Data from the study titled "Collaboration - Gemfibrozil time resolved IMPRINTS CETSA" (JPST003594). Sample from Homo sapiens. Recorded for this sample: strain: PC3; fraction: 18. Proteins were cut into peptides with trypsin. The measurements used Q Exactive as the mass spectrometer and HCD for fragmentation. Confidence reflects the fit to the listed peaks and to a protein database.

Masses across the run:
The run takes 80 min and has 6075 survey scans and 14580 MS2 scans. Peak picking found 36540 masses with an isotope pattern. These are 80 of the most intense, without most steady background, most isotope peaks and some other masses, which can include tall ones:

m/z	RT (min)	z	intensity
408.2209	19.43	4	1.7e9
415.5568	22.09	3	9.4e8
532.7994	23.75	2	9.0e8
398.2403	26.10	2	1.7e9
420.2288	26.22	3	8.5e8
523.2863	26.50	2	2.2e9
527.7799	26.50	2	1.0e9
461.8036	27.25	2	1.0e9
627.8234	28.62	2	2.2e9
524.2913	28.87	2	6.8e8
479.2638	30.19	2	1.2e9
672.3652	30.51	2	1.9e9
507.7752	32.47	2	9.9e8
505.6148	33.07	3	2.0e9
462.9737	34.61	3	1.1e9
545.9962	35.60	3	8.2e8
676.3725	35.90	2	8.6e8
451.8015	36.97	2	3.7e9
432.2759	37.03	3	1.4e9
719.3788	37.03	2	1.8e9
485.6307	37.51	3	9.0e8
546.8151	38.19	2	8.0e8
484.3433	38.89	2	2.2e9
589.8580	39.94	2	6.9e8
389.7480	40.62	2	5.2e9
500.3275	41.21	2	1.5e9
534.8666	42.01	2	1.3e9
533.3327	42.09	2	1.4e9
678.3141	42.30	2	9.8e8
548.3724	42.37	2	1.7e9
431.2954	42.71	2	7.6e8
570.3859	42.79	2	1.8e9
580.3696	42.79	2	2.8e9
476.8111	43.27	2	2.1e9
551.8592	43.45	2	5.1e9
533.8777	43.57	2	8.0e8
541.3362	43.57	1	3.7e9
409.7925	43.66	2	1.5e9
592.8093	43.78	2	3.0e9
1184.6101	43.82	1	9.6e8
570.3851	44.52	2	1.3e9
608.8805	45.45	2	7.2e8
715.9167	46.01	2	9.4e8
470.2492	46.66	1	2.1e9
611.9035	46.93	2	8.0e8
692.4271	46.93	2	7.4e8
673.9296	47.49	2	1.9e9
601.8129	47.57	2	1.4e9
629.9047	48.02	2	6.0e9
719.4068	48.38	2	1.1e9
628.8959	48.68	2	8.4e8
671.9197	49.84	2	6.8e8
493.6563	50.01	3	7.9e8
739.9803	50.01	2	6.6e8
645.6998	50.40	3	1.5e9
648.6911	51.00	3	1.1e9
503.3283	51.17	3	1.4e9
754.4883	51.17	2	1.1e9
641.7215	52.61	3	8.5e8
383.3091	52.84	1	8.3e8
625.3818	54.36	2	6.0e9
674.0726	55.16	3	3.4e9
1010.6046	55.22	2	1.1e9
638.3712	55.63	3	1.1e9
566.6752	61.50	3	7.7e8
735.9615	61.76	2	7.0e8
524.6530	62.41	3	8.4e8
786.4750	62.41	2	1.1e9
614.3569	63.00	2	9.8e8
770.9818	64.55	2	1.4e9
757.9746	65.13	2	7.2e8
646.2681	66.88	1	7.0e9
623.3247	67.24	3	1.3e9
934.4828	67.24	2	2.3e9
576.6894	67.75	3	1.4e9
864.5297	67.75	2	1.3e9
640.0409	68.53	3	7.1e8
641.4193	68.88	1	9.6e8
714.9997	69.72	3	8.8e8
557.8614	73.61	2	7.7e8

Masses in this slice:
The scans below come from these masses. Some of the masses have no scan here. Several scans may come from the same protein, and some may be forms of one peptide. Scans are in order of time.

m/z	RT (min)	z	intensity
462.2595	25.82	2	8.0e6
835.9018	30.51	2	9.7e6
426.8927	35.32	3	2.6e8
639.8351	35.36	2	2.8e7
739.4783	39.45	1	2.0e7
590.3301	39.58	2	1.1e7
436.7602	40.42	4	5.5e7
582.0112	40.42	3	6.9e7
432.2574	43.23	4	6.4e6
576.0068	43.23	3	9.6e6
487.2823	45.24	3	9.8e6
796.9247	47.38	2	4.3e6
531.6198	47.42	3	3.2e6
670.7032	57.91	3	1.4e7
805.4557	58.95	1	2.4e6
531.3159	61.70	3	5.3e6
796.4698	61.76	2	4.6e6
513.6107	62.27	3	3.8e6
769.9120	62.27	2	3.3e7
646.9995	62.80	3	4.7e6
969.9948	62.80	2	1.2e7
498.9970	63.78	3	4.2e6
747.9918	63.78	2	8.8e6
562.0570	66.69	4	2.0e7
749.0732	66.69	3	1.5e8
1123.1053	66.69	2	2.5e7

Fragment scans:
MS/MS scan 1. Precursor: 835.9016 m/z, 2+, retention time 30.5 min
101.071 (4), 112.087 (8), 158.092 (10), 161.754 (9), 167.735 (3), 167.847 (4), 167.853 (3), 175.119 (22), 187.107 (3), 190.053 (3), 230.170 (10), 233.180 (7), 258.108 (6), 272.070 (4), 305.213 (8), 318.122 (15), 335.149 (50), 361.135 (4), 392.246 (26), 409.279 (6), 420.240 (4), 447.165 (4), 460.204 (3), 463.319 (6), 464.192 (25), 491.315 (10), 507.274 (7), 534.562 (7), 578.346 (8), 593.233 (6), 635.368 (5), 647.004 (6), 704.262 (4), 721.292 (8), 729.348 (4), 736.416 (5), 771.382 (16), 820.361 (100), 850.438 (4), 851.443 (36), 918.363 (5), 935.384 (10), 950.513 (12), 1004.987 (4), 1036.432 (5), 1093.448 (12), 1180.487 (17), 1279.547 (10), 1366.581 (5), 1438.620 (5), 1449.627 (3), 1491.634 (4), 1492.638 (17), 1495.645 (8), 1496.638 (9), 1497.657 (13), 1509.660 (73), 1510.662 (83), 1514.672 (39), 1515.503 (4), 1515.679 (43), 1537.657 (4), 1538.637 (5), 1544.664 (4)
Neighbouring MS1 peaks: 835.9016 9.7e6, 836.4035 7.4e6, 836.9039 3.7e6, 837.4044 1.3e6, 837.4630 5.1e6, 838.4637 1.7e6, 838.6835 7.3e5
Peptide: (+304.21)-SVSGTDVQEEC(+57.02)R
Probability: 0.99
Annotation: 820.361 (y6), 335.149 (y2), 851.443 (b6), 392.246 (b1), 464.192 (y3), 175.119 (y1), 1180.487 (y10), 318.122 (y2-NH3), 1093.448 (y9), 950.513 (b7), 1279.547 (y11), 935.384 (y7), 158.092 (y1-NH3), 491.315 (b2), 305.213 (intact tag), 578.346 (b3), 721.292 (y5), 112.087 (imm R-NH3), 463.319 (a2), 258.108 (internal-QE), 593.233 (y4), 635.368 (b4), 918.363 (y7-NH3), 1036.432 (y8), 736.416 (b5), 101.071 (imm Q), 447.165 (y3-NH3), 361.135 (internal-SGTD), 704.262 (y5-NH3), 187.107 (internal-VS)

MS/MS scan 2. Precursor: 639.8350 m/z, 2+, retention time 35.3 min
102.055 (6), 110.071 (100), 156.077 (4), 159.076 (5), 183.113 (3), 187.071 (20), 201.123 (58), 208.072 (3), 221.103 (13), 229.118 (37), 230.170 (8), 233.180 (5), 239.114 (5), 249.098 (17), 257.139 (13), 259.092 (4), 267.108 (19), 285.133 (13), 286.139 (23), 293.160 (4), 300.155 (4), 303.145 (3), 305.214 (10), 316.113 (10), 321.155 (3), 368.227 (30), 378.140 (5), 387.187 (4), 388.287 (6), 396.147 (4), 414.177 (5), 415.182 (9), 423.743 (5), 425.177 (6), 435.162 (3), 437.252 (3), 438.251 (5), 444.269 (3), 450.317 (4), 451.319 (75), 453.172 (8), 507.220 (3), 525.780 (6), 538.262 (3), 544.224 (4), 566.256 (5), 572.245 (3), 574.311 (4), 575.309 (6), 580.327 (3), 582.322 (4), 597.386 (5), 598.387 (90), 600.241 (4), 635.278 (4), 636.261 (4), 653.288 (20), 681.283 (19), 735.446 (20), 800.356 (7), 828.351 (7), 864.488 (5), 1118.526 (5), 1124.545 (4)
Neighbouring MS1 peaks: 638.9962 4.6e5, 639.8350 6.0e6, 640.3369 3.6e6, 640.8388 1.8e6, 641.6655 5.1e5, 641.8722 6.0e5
Peptide: DLGEEHFK(+304.21)
Probability: 0.99
Annotation: 110.071 (imm H), 598.387 (y2), 451.319 (y1), 201.123 (a2), 229.118 (b2), 286.139 (b3), 187.071 (internal-GE), 653.288 (a6), 735.446 (y3), 681.283 (b6), 267.108 (internal-EH), 249.098 (internal-EH-H2O), 257.139 (internal-HF-CO), 285.133 (internal-HF), 316.113 (internal-GEE), 305.214 (intact tag), 415.182 (b4), 453.172 (internal-GEEH), 828.351 (b7), 800.356 (a7), 525.780 (y6(2+)), 102.055 (imm E), 423.743 (y4-H2O(2+)), 414.177 (internal-EHF), 159.076 (internal-GE-CO), 864.488 (y4), 239.114 (internal-EH-CO), 387.187 (a4), 259.092 (internal-EE), 544.224 (b5), 300.155 (internal-LGE), 582.322 (y7(2+))

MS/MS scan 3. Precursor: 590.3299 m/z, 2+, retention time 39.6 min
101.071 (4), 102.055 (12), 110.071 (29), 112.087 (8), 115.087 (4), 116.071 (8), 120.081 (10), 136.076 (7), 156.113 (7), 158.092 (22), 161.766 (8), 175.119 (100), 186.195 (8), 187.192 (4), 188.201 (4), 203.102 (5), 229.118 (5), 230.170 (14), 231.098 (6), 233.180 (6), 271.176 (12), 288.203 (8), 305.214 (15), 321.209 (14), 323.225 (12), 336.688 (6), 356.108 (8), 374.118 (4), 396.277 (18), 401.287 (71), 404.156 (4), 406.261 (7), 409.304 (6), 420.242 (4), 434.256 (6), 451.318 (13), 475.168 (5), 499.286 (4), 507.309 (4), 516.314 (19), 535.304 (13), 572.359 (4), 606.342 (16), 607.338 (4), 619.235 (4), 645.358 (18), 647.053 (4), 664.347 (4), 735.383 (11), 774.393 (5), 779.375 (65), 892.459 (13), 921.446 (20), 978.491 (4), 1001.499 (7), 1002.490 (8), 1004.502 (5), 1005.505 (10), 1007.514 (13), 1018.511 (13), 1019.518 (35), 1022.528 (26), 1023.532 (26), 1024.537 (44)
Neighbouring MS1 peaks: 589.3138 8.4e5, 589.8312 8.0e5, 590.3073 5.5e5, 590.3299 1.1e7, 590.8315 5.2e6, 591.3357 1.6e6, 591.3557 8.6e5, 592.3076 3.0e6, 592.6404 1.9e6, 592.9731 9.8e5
Peptide: (+304.21)-TEEDILR
Probability: 0.99
Annotation: 175.119 (y1), 401.287 (y3), 779.375 (b4), 158.092 (y1-NH3), 516.314 (y4), 645.358 (y5), 305.214 (intact tag), 892.459 (b5), 535.304 (b2), 271.176 (y2-NH3), 102.055 (imm E), 356.108 (internal-EED-H2O), 112.087 (imm R-NH3), 288.203 (y2), 406.261 (b1), 774.393 (y6), 229.118 (internal-DI), 374.118 (internal-EED), 499.286 (y4-NH3), 664.347 (b3), 507.309 (a2)

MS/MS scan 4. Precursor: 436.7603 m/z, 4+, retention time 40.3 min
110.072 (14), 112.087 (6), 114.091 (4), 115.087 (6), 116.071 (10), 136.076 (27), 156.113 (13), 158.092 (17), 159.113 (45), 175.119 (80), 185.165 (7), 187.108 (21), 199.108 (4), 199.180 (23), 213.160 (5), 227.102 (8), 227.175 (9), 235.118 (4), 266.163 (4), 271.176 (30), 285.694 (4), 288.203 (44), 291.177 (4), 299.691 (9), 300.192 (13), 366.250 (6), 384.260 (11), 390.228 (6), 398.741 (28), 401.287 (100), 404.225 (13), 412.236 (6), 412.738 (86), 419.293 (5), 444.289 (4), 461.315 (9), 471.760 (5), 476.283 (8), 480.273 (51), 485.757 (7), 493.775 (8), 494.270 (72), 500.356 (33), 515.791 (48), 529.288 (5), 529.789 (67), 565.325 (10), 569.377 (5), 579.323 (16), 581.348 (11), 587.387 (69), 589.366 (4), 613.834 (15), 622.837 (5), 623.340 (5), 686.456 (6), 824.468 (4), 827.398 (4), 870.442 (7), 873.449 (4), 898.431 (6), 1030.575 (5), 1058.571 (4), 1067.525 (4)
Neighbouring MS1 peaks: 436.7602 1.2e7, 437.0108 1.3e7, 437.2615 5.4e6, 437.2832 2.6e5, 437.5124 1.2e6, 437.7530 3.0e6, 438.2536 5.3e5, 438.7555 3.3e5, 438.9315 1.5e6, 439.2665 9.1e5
Peptide: (+304.21)-RHPEYAVSVLLR
Probability: 0.99
Annotation: 401.287 (y3), 412.738 (b4(2+)), 175.119 (y1), 494.270 (b5(2+)), 587.387 (y5), 529.789 (b6(2+)), 159.113 (internal-VS-CO), 288.203 (y2), 500.356 (y4), 271.176 (y2-NH3), 136.076 (imm Y), 199.180 (internal-LL-CO), 187.108 (internal-VS), 158.092 (y1-NH3), 579.323 (b7(2+)), 613.834 (b8-H2O(2+)), 110.072 (imm H), 404.225 (b4-NH3(2+)), 300.192 (internal-SVL), 581.348 (b2-NH3), 384.260 (y3-NH3), 461.315 (b1), 299.691 (b2(2+)), 227.175 (internal-LL), 227.102 (internal-PE), 485.757 (b5-NH3(2+)), 185.165 (internal-VL-CO), 112.087 (imm R-NH3), 686.456 (y6), 623.340 (b8(2+) 13C), 213.160 (internal-VL), 622.837 (b8(2+)), 569.377 (y5-H2O), 1030.575 (a6), 1058.571 (b6), 824.468 (b4), 291.177 (b2-NH3(2+)), 199.108 (internal-PE-CO), 235.118 (internal-HP)

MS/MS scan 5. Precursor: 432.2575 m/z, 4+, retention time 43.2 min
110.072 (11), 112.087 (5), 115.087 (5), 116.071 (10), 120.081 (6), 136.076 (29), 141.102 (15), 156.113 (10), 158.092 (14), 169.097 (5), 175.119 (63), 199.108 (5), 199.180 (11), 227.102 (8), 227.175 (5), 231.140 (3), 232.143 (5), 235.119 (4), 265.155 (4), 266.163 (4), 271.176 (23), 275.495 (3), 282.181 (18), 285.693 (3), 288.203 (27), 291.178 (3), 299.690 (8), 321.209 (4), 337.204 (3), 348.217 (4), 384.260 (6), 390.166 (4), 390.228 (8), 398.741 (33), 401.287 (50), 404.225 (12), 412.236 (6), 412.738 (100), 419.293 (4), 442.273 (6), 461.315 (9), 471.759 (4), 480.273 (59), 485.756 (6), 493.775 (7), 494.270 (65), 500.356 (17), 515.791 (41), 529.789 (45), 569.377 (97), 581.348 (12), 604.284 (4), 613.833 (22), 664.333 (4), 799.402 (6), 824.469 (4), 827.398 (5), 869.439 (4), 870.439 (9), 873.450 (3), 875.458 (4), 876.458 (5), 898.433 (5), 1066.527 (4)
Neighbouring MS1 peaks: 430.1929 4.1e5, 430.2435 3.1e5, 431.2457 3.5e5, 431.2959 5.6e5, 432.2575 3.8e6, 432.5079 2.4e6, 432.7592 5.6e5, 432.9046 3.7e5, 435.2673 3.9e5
Compared with scan 4, this peptide measures about 18.01 Da lighter. Shared peaks include that scan's b4, b4(2+), b5(2+), b6(2+), y1, y2, y3 and y4. Moved by the same mass, divided by the ion's charge: scan 4's b8(2+) to 613.833, y5 to 569.377.
Peptide: (+304.21)-RHPEYAVS(-18.01)VLLR
Probability: 0.90
Annotation: 412.738 (b4(2+)), 569.377 (y5), 494.270 (b5(2+)), 175.119 (y1), 480.273 (b10(3+)), 401.287 (y3), 529.789 (b6(2+)), 136.076 (imm Y), 288.203 (y2), 271.176 (y2-NH3), 613.833 (b8(2+)), 282.181 (internal-S(-18.01)VL), 500.356 (y4), 141.102 (internal-VS(-18.01)-CO), 158.092 (y1-NH3), 404.225 (b4-NH3(2+)), 581.348 (b2-NH3), 110.072 (imm H), 199.180 (internal-LL-CO), 461.315 (b1), 299.690 (b2(2+)), 227.102 (internal-PE), 485.756 (b5-NH3(2+)), 384.260 (y3-NH3), 169.097 (internal-VS(-18.01)), 112.087 (imm R-NH3), 199.108 (internal-PE-CO), 227.175 (internal-LL), 390.166 (internal-PEY), 824.469 (b4), 348.217 (b3(2+)), 235.119 (internal-HP), 275.495 (b4(3+)), 291.178 (b2-NH3(2+))

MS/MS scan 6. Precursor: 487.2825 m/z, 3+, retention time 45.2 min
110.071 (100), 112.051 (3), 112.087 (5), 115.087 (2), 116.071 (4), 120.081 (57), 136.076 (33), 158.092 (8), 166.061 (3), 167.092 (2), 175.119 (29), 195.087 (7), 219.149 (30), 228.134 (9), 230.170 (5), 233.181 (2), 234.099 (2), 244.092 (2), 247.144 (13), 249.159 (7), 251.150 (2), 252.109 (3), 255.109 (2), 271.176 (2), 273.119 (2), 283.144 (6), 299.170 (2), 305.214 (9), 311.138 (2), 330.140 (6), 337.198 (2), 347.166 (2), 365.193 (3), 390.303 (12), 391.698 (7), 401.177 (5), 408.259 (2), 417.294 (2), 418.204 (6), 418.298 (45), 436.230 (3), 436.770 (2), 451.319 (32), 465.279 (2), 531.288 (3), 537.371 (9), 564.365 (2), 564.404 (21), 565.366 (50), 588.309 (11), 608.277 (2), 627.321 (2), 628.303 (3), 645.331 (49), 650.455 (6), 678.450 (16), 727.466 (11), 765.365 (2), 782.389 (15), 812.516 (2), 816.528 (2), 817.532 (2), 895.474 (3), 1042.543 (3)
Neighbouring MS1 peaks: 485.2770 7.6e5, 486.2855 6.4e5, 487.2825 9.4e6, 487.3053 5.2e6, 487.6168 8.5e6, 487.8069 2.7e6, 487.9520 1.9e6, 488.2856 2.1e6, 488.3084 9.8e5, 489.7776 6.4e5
Peptide: (+304.21)-LFIHGGLAGDR
Probability: 0.99
Annotation: 110.071 (imm H), 120.081 (imm F), 565.366 (b2), 645.331 (y7), 418.298 (b1), 175.119 (y1), 678.450 (b3), 782.389 (y8), 390.303 (a1), 588.309 (y6), 537.371 (a2), 228.134 (internal-GGL), 305.214 (intact tag), 158.092 (y1-NH3), 195.087 (internal-HG), 391.698 (y8(2+)), 650.455 (a3), 330.140 (y3-NH3), 418.204 (y4), 401.177 (y4-NH3), 112.087 (imm R-NH3), 895.474 (y9), 365.193 (internal-IHGG), 252.109 (internal-HGG), 1042.543 (y10), 531.288 (y5), 628.303 (y7-NH3), 347.166 (y3), 273.119 (y2-NH3), 465.279 (b6(2+)), 167.092 (internal-HG-CO), 436.770 (b5(2+)), 408.259 (b4(2+)), 244.092 (internal-AGD), 627.321 (y7-H2O), 299.170 (internal-GGLA), 251.150 (internal-IH), 765.365 (y8-NH3)

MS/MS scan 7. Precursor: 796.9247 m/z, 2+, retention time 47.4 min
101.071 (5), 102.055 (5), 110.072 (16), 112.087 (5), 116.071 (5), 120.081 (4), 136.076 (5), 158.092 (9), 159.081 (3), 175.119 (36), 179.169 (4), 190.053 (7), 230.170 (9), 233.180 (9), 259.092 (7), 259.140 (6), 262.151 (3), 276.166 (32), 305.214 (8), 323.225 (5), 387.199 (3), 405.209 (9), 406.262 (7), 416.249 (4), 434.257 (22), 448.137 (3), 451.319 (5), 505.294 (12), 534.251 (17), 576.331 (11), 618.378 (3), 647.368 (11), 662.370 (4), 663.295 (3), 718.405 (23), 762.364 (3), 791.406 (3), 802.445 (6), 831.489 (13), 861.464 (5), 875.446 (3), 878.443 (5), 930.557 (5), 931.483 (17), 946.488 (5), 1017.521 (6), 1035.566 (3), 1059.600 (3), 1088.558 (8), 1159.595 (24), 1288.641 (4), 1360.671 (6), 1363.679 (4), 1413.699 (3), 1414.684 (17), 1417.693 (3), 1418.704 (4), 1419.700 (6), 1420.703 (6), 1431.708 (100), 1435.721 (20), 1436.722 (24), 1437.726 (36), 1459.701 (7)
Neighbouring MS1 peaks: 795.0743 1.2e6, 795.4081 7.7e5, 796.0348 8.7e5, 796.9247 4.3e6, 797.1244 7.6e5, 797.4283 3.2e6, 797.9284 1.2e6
Peptide: (+304.21)-EAAAALVEEETR
Probability: 0.99
Annotation: 175.119 (y1), 276.166 (y2), 1159.595 (y11), 718.405 (b5), 434.257 (b1), 534.251 (y4), 831.489 (b6), 505.294 (b2), 647.368 (b4), 576.331 (b3), 158.092 (y1-NH3), 405.209 (y3), 305.214 (intact tag), 1088.558 (y10), 406.262 (a1), 259.092 (internal-EE), 259.140 (y2-NH3), 1017.521 (y9), 946.488 (y8), 112.087 (imm R-NH3), 930.557 (b7), 102.055 (imm E), 875.446 (y7), 663.295 (y5), 762.364 (y6), 1059.600 (b8), 387.199 (y3-H2O)

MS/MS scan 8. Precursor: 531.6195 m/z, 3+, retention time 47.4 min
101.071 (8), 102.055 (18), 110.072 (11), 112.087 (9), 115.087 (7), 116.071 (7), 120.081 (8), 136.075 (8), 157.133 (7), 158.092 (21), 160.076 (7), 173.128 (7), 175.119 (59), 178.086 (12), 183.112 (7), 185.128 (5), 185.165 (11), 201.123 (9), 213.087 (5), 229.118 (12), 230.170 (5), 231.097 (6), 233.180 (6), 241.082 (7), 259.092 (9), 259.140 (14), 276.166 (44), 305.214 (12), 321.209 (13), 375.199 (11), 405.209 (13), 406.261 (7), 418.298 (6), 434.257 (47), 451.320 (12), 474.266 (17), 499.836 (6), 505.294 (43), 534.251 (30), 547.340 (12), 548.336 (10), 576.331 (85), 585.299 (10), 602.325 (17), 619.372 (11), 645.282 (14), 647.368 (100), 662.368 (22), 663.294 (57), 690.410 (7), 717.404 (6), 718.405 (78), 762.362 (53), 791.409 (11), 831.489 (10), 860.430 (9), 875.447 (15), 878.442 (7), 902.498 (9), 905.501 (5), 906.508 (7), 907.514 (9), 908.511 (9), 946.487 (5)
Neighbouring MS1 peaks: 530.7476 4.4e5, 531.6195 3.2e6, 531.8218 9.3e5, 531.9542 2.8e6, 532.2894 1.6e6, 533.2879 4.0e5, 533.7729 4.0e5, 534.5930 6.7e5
The same neutral mass as scan 7, at another charge and at about the same time. The peaks in common include scan 7's y1, y2, y3, y4, y5, y6, y7 and y8.
Peptide: (+304.21)-EAAAALVEEETR
Probability: 0.99
Annotation: 647.368 (b4), 576.331 (b3), 718.405 (b5), 175.119 (y1), 663.294 (y5), 762.362 (y6), 434.257 (b1), 276.166 (y2), 505.294 (b2), 534.251 (y4), 158.092 (y1-NH3), 102.055 (imm E), 875.447 (y7), 645.282 (y5-H2O), 259.140 (y2-NH3), 405.209 (y3), 305.214 (intact tag), 229.118 (internal-VE), 619.372 (a4), 831.489 (b6), 548.336 (a3), 201.123 (internal-VE-CO), 112.087 (imm R-NH3), 259.092 (internal-EE), 157.133 (internal-AL-CO), 690.410 (a5), 241.082 (internal-EE-H2O), 406.261 (a1), 231.097 (internal-ET), 946.487 (y8), 213.087 (internal-ET-H2O), 185.128 (internal-AL)

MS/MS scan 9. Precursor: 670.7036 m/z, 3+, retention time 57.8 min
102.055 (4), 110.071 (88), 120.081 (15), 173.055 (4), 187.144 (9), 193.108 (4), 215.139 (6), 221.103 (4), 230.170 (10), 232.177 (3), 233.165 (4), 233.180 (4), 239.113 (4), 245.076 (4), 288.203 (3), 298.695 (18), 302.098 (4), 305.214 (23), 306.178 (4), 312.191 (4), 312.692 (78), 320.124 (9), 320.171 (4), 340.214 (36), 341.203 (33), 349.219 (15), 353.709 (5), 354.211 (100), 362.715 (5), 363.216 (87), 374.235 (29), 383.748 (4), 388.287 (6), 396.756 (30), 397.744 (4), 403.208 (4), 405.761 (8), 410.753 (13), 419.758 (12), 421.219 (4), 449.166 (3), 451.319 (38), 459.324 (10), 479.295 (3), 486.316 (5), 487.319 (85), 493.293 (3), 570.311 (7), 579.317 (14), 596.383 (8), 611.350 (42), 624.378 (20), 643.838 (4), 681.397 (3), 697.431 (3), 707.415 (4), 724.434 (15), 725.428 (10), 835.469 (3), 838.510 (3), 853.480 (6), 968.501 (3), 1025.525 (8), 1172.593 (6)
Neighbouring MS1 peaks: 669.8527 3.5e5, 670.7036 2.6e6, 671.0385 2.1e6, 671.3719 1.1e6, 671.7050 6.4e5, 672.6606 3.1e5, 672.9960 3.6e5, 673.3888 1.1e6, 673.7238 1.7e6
Peptide: (+304.21)-S(-18.01)LHTLFGDELC(+57.02)K(+304.21)
Probability: 0.90
Annotation: 354.211 (b4-H2O(2+)), 110.071 (imm H), 363.216 (b4(2+)), 487.319 (b2), 312.692 (b3(2+)), 611.350 (y2), 451.319 (y1), 374.235 (b1), 305.214 (intact tag), 624.378 (b3), 120.081 (imm F), 724.434 (y3), 579.317 (b8(2+)), 410.753 (b5-H2O(2+)), 419.758 (b5(2+)), 725.428 (b4), 459.324 (a2), 320.124 (internal-FGD), 187.144 (internal-TL-CO), 596.383 (a3), 1025.525 (y6), 570.311 (b8-H2O(2+)), 853.480 (y4), 215.139 (internal-TL), 1172.593 (y7), 302.098 (internal-GDE), 245.076 (internal-DE), 707.415 (b4-H2O), 221.103 (internal-HT-H2O), 173.055 (internal-GD), 643.838 (b9(2+)), 239.113 (internal-HT), 102.055 (imm E), 306.178 (y2(2+)), 493.293 (b6(2+)), 835.469 (y4-H2O), 968.501 (y5), 838.510 (b5), 697.431 (a4), 449.166 (internal-FGDE)

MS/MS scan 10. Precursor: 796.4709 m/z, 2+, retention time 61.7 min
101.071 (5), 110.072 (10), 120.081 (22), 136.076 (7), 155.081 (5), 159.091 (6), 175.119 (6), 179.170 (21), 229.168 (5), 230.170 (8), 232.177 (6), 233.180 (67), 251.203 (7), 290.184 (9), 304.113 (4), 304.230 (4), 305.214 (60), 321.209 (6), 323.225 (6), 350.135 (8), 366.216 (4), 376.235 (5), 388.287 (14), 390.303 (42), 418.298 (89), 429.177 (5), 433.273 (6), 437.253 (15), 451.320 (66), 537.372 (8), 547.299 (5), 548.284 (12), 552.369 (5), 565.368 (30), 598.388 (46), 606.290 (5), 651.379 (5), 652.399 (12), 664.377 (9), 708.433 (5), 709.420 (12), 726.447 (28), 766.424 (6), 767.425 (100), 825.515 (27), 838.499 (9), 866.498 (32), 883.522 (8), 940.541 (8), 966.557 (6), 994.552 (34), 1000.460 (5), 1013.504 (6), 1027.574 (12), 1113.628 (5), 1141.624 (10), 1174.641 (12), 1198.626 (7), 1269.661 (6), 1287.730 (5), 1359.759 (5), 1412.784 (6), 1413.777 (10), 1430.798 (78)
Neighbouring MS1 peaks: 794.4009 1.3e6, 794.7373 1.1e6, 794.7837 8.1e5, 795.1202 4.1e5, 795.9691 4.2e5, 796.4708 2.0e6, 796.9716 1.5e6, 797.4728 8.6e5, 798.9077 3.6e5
Peptide: (+304.21)-LFSDVQFK(+304.21)
Probability: 0.99
Annotation: 767.425 (b4), 418.298 (b1), 451.320 (y1), 305.214 (intact tag), 598.388 (y2), 390.303 (a1), 994.552 (b6), 866.498 (b5), 565.368 (b2), 726.447 (y3), 825.515 (y4), 120.081 (imm F), 1174.641 (y7), 1027.574 (y6), 652.399 (b3), 709.420 (y3-NH3), 1141.624 (b7), 838.499 (a5), 537.372 (a2), 350.135 (internal-FSD), 940.541 (y5), 966.557 (a6), 708.433 (y3-H2O), 101.071 (imm Q), 1113.628 (a7)

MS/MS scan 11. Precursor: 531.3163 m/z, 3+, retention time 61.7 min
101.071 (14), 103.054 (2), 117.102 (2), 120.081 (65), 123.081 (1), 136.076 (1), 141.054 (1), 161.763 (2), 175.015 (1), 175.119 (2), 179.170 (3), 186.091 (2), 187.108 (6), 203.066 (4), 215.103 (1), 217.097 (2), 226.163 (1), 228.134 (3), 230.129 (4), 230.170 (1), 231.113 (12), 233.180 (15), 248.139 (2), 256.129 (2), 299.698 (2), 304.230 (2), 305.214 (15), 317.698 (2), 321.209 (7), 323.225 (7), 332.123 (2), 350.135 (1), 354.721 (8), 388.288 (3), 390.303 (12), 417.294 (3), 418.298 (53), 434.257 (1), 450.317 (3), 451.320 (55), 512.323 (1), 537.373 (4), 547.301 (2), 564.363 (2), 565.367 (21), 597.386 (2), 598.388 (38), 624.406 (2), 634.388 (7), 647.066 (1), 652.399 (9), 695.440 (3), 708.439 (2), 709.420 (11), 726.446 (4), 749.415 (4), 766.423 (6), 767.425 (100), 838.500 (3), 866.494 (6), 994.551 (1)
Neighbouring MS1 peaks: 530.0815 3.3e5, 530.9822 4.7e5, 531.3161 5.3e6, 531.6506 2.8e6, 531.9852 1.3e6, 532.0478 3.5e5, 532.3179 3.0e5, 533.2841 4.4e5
The same neutral mass as scan 10, at another charge and at about the same time. The peaks in common include that scan's b2, b3, b4, b5, b6, y1, y2 and y3.
Peptide: (+304.21)-LFSDVQFK(+304.21)
Probability: 0.99
Annotation: 767.425 (b4), 120.081 (imm F), 451.320 (y1), 418.298 (b1), 598.388 (y2), 565.367 (b2), 305.214 (intact tag), 101.071 (imm Q), 390.303 (a1), 709.420 (y3-NH3), 652.399 (b3), 634.388 (b3-H2O), 187.108 (internal-DV-CO), 866.494 (b5), 726.446 (y3), 203.066 (internal-SD), 749.415 (b4-H2O), 537.373 (a2), 838.500 (a5), 228.134 (internal-VQ), 332.123 (internal-FSD-H2O), 708.439 (y3-H2O), 624.406 (a3), 299.698 (y2(2+)), 350.135 (internal-FSD), 994.551 (b6), 226.163 (y1(2+)), 215.103 (internal-DV)

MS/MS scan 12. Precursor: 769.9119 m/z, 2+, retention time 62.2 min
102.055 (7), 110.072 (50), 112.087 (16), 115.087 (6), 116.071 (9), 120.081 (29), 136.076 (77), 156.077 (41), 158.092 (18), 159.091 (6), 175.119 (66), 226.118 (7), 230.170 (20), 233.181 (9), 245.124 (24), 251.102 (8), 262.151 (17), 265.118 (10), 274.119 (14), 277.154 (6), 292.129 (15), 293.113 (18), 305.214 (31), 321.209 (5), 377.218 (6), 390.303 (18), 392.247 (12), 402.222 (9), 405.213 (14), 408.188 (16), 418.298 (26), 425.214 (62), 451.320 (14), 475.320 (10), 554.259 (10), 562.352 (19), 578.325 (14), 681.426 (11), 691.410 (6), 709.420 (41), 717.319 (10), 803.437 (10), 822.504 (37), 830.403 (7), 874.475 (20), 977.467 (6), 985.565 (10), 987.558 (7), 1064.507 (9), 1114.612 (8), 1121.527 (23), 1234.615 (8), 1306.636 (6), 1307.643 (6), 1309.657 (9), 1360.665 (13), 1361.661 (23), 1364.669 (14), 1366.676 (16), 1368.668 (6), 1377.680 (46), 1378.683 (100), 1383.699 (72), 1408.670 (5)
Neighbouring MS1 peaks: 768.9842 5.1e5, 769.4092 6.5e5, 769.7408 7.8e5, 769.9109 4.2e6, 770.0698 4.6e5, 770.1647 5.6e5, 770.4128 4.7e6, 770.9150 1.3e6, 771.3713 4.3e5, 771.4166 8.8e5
Peptide: (+304.21)-LGSFLYEYSR
Probability: 0.99
Annotation: 136.076 (imm Y), 175.119 (y1), 425.214 (y3), 709.420 (b4), 822.504 (b5), 305.214 (intact tag), 120.081 (imm F), 418.298 (b1), 245.124 (y2-NH3), 1121.527 (y9), 562.352 (b3), 158.092 (y1-NH3), 390.303 (a1), 293.113 (internal-YE), 262.151 (y2), 408.188 (y3-NH3), 112.087 (imm R-NH3), 292.129 (internal-GSF), 274.119 (internal-GSF-H2O), 405.213 (internal-GSFL), 681.426 (a4), 985.565 (b6), 265.118 (internal-YE-CO), 717.319 (y5), 475.320 (b2), 554.259 (y4), 1064.507 (y8), 1114.612 (b7), 251.102 (internal-YS), 830.403 (y6), 102.055 (imm E), 691.410 (b4-H2O), 277.154 (internal-LY), 977.467 (y7)

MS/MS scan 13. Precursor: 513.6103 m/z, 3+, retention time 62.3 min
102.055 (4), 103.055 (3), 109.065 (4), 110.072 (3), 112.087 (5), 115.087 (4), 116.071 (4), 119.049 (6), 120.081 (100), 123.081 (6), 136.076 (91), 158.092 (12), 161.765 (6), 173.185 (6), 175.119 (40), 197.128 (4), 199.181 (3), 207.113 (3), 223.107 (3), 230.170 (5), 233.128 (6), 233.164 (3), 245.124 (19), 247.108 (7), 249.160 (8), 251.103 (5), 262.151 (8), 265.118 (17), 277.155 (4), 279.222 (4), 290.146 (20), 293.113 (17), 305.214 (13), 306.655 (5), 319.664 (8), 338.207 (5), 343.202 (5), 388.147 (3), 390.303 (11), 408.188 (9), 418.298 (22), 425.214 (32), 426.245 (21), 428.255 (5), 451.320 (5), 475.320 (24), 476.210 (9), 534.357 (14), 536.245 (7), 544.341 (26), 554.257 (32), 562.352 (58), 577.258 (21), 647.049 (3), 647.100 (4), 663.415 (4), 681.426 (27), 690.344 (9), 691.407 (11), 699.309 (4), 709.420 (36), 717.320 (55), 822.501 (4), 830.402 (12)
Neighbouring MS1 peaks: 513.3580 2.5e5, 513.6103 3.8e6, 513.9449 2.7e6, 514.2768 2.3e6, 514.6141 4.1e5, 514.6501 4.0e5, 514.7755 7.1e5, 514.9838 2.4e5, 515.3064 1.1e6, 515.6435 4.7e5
The same neutral mass as scan 12, at another charge and at about the same time. Shared peaks include scan 12's b4, b5, y1, y2, y3, y4, y5 and y6.
Peptide: (+304.21)-LGSFLYEYSR
Probability: 0.99
Annotation: 120.081 (imm F), 136.076 (imm Y), 562.352 (b3), 717.320 (y5), 175.119 (y1), 709.420 (b4), 554.257 (y4), 425.214 (y3), 681.426 (a4), 544.341 (b3-H2O), 475.320 (b2), 418.298 (b1), 245.124 (y2-NH3), 293.113 (internal-YE), 265.118 (internal-YE-CO), 534.357 (a3), 305.214 (intact tag), 158.092 (y1-NH3), 830.402 (y6), 691.407 (b4-H2O), 390.303 (a1), 408.188 (y3-NH3), 262.151 (y2), 249.160 (internal-LY-CO), 536.245 (y4-H2O), 112.087 (imm R-NH3), 251.103 (internal-YS), 822.501 (b5), 699.309 (y5-H2O), 277.155 (internal-LY), 102.055 (imm E), 223.107 (internal-YS-CO)

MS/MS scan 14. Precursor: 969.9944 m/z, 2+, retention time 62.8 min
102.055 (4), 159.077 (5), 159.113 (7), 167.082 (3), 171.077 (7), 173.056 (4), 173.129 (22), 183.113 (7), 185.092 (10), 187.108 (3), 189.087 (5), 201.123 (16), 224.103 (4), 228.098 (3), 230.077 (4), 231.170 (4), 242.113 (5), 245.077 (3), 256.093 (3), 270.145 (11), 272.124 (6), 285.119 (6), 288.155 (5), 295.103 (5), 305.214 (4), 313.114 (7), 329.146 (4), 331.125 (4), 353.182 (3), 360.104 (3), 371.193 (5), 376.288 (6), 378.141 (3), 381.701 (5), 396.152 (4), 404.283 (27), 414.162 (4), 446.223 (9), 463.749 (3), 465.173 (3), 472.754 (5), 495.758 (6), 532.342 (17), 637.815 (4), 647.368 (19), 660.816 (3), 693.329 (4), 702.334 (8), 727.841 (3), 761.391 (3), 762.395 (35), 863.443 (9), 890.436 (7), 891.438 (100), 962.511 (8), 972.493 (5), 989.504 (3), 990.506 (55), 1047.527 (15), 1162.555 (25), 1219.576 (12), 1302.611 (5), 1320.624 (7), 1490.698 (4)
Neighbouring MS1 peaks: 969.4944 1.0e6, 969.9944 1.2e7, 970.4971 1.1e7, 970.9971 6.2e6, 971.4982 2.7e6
Peptide: (+304.21)-VQDDEVGDGTTSVTVL
Probability: 0.99
Annotation: 891.438 (b5), 990.506 (b6), 762.395 (b4), 404.283 (b1), 1162.555 (b8), 173.129 (internal-VT-CO), 647.368 (b3), 532.342 (b2), 201.123 (internal-VT), 1047.527 (b7), 1219.576 (b9), 270.145 (internal-TSV-H2O), 863.443 (a5), 962.511 (a6), 159.113 (internal-SV-CO), 171.077 (internal-TS-H2O), 183.113 (internal-VT-H2O), 1320.624 (b10), 272.124 (internal-VGD), 376.288 (a1), 189.087 (internal-TS), 288.155 (internal-TSV), 1302.611 (b10-H2O), 159.077 (internal-GT), 972.493 (b6-H2O), 305.214 (intact tag), 329.146 (internal-VGDG), 173.056 (internal-GD), 102.055 (imm E), 1490.698 (b12-H2O), 331.125 (internal-GDGT), 231.170 (y2), 230.077 (internal-GDG), 245.077 (internal-DE), 187.108 (internal-SV), 360.104 (internal-DDE)

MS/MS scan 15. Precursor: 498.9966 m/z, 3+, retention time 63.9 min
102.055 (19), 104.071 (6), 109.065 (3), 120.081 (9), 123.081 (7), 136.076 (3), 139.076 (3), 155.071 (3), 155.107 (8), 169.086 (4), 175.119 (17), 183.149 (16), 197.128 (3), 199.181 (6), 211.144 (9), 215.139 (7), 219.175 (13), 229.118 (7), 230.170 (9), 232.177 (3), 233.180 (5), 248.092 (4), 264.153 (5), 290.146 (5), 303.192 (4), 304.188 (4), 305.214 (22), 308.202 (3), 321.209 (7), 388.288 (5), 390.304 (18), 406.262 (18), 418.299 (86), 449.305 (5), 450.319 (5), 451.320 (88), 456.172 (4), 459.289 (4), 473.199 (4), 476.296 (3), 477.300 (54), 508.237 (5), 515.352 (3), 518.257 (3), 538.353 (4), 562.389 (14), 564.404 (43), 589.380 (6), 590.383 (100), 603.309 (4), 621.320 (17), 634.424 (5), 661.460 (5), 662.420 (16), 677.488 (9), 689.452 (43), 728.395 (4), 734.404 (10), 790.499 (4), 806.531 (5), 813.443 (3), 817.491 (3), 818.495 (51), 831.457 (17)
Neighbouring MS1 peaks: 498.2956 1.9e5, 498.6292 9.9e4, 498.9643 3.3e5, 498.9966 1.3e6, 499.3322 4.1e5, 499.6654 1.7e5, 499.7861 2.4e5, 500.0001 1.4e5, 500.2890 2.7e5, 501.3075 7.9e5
Peptide: (+304.21)-TALVELLK(+304.21)
Probability: 0.99
Annotation: 590.383 (b3), 451.320 (y1), 477.300 (b2), 818.495 (b5), 689.452 (b4), 564.404 (y2), 305.214 (intact tag), 102.055 (imm E), 406.262 (b1), 562.389 (a3), 677.488 (y3), 229.118 (internal-VE), 806.531 (y4), 661.460 (a4), 449.305 (a2), 459.289 (b2-H2O), 790.499 (a5)

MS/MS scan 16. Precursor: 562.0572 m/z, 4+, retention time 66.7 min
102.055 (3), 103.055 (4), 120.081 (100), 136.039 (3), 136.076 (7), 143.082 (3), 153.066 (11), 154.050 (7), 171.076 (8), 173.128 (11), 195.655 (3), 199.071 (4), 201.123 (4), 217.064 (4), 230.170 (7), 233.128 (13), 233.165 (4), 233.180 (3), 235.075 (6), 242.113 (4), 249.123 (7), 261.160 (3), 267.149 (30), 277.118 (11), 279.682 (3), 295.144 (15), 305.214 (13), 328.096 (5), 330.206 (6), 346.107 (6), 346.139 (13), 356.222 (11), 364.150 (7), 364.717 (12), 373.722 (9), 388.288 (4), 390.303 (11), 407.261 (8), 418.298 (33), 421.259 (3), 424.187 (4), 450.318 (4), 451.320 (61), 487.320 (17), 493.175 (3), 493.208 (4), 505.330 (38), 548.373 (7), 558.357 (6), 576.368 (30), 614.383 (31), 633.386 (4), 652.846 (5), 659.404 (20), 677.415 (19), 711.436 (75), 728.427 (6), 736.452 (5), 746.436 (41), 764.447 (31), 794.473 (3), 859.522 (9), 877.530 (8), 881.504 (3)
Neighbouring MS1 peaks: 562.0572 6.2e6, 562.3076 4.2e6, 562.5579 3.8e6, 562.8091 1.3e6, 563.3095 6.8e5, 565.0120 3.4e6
Peptide: (+304.21)-ISATSIFFESM(+15.99)PYK(+304.21)
Probability: 0.99
Annotation: 120.081 (imm F), 711.436 (y3), 451.320 (y1), 746.436 (b5-H2O), 505.330 (b2), 418.298 (b1), 614.383 (y2), 764.447 (b5), 267.149 (internal-FF-CO), 576.368 (b3), 659.404 (b4-H2O), 677.415 (b4), 487.320 (b2-H2O), 295.144 (internal-FF), 305.214 (intact tag), 346.139 (internal-FES-H2O), 277.118 (internal-FE), 390.303 (a1), 173.128 (internal-SI-CO), 356.222 (y3(2+)), 859.522 (b6-H2O), 877.530 (b6), 364.150 (internal-FES), 249.123 (internal-FE-CO), 136.076 (imm Y), 548.373 (a3), 235.075 (internal-SM(+15.99)), 558.357 (b3-H2O), 736.452 (a5), 424.187 (internal-FFE), 233.165 (internal-IF-CO), 217.064 (internal-SM(+15.99)-H2O), 201.123 (internal-SI), 261.160 (internal-IF), 794.473 (y4-CH4SO), 881.504 (y5-CH4SO), 102.055 (imm E)

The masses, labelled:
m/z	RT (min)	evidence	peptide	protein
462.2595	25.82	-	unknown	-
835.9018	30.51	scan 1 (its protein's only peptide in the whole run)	(+304.21)-SVSGTDVQEEC(+57.02)R	NASP (rests on one peptide)
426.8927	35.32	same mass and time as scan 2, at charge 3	DLGEEHFK(+304.21)	ALB of Bos taurus, a contaminant
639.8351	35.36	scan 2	DLGEEHFK(+304.21)	ALB of Bos taurus, a contaminant
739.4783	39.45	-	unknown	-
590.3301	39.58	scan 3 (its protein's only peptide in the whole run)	(+304.21)-TEEDILR	AP1AR (rests on one peptide)
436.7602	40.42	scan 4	(+304.21)-RHPEYAVSVLLR	ALB of Bos taurus, a contaminant
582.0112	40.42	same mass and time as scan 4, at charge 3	(+304.21)-RHPEYAVSVLLR	ALB of Bos taurus, a contaminant
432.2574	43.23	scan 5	(+304.21)-RHPEYAVS(-18.01)VLLR	ALB of Bos taurus, a contaminant
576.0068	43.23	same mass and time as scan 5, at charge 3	(+304.21)-RHPEYAVS(-18.01)VLLR	ALB of Bos taurus, a contaminant
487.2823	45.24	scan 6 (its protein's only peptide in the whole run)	(+304.21)-LFIHGGLAGDR	RABEPK (rests on one peptide)
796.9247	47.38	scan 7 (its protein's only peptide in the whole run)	(+304.21)-EAAAALVEEETR	BCAS2 (rests on one peptide)
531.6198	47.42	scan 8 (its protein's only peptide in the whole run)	(+304.21)-EAAAALVEEETR	BCAS2 (rests on one peptide)
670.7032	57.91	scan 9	(+304.21)-S(-18.01)LHTLFGDELC(+57.02)K(+304.21)	ALB of Bos taurus, a contaminant
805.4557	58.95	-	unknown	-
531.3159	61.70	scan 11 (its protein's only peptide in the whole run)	(+304.21)-LFSDVQFK(+304.21)	XRCC6 (rests on one peptide)
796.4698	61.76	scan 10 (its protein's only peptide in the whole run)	(+304.21)-LFSDVQFK(+304.21)	XRCC6 (rests on one peptide)
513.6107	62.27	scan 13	(+304.21)-LGSFLYEYSR	ALB of Bos taurus, a contaminant
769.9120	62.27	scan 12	(+304.21)-LGSFLYEYSR	ALB of Bos taurus, a contaminant
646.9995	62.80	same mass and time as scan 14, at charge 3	(+304.21)-VQDDEVGDGTTSVTVL	CCT2
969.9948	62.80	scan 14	(+304.21)-VQDDEVGDGTTSVTVL	CCT2
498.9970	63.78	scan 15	(+304.21)-TALVELLK(+304.21)	ALB of Bos taurus, a contaminant
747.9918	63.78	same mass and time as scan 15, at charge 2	(+304.21)-TALVELLK(+304.21)	ALB of Bos taurus, a contaminant
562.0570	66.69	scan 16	(+304.21)-ISATSIFFESM(+15.99)PYK(+304.21)	SHMT2 (or a close relative)
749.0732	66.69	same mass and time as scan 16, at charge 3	(+304.21)-ISATSIFFESM(+15.99)PYK(+304.21)	SHMT2 (or a close relative)
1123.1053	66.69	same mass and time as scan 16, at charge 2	(+304.21)-ISATSIFFESM(+15.99)PYK(+304.21)	SHMT2 (or a close relative)

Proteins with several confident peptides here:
- Scans 2, 4, 5, 9, 12, 13 and 15: 5 peptides of Albumin (ALB, P02769, Bos taurus), a common contaminant. These scans cover residues 37-44, 89-100, 350-371 and 550-557 of its 607 residues.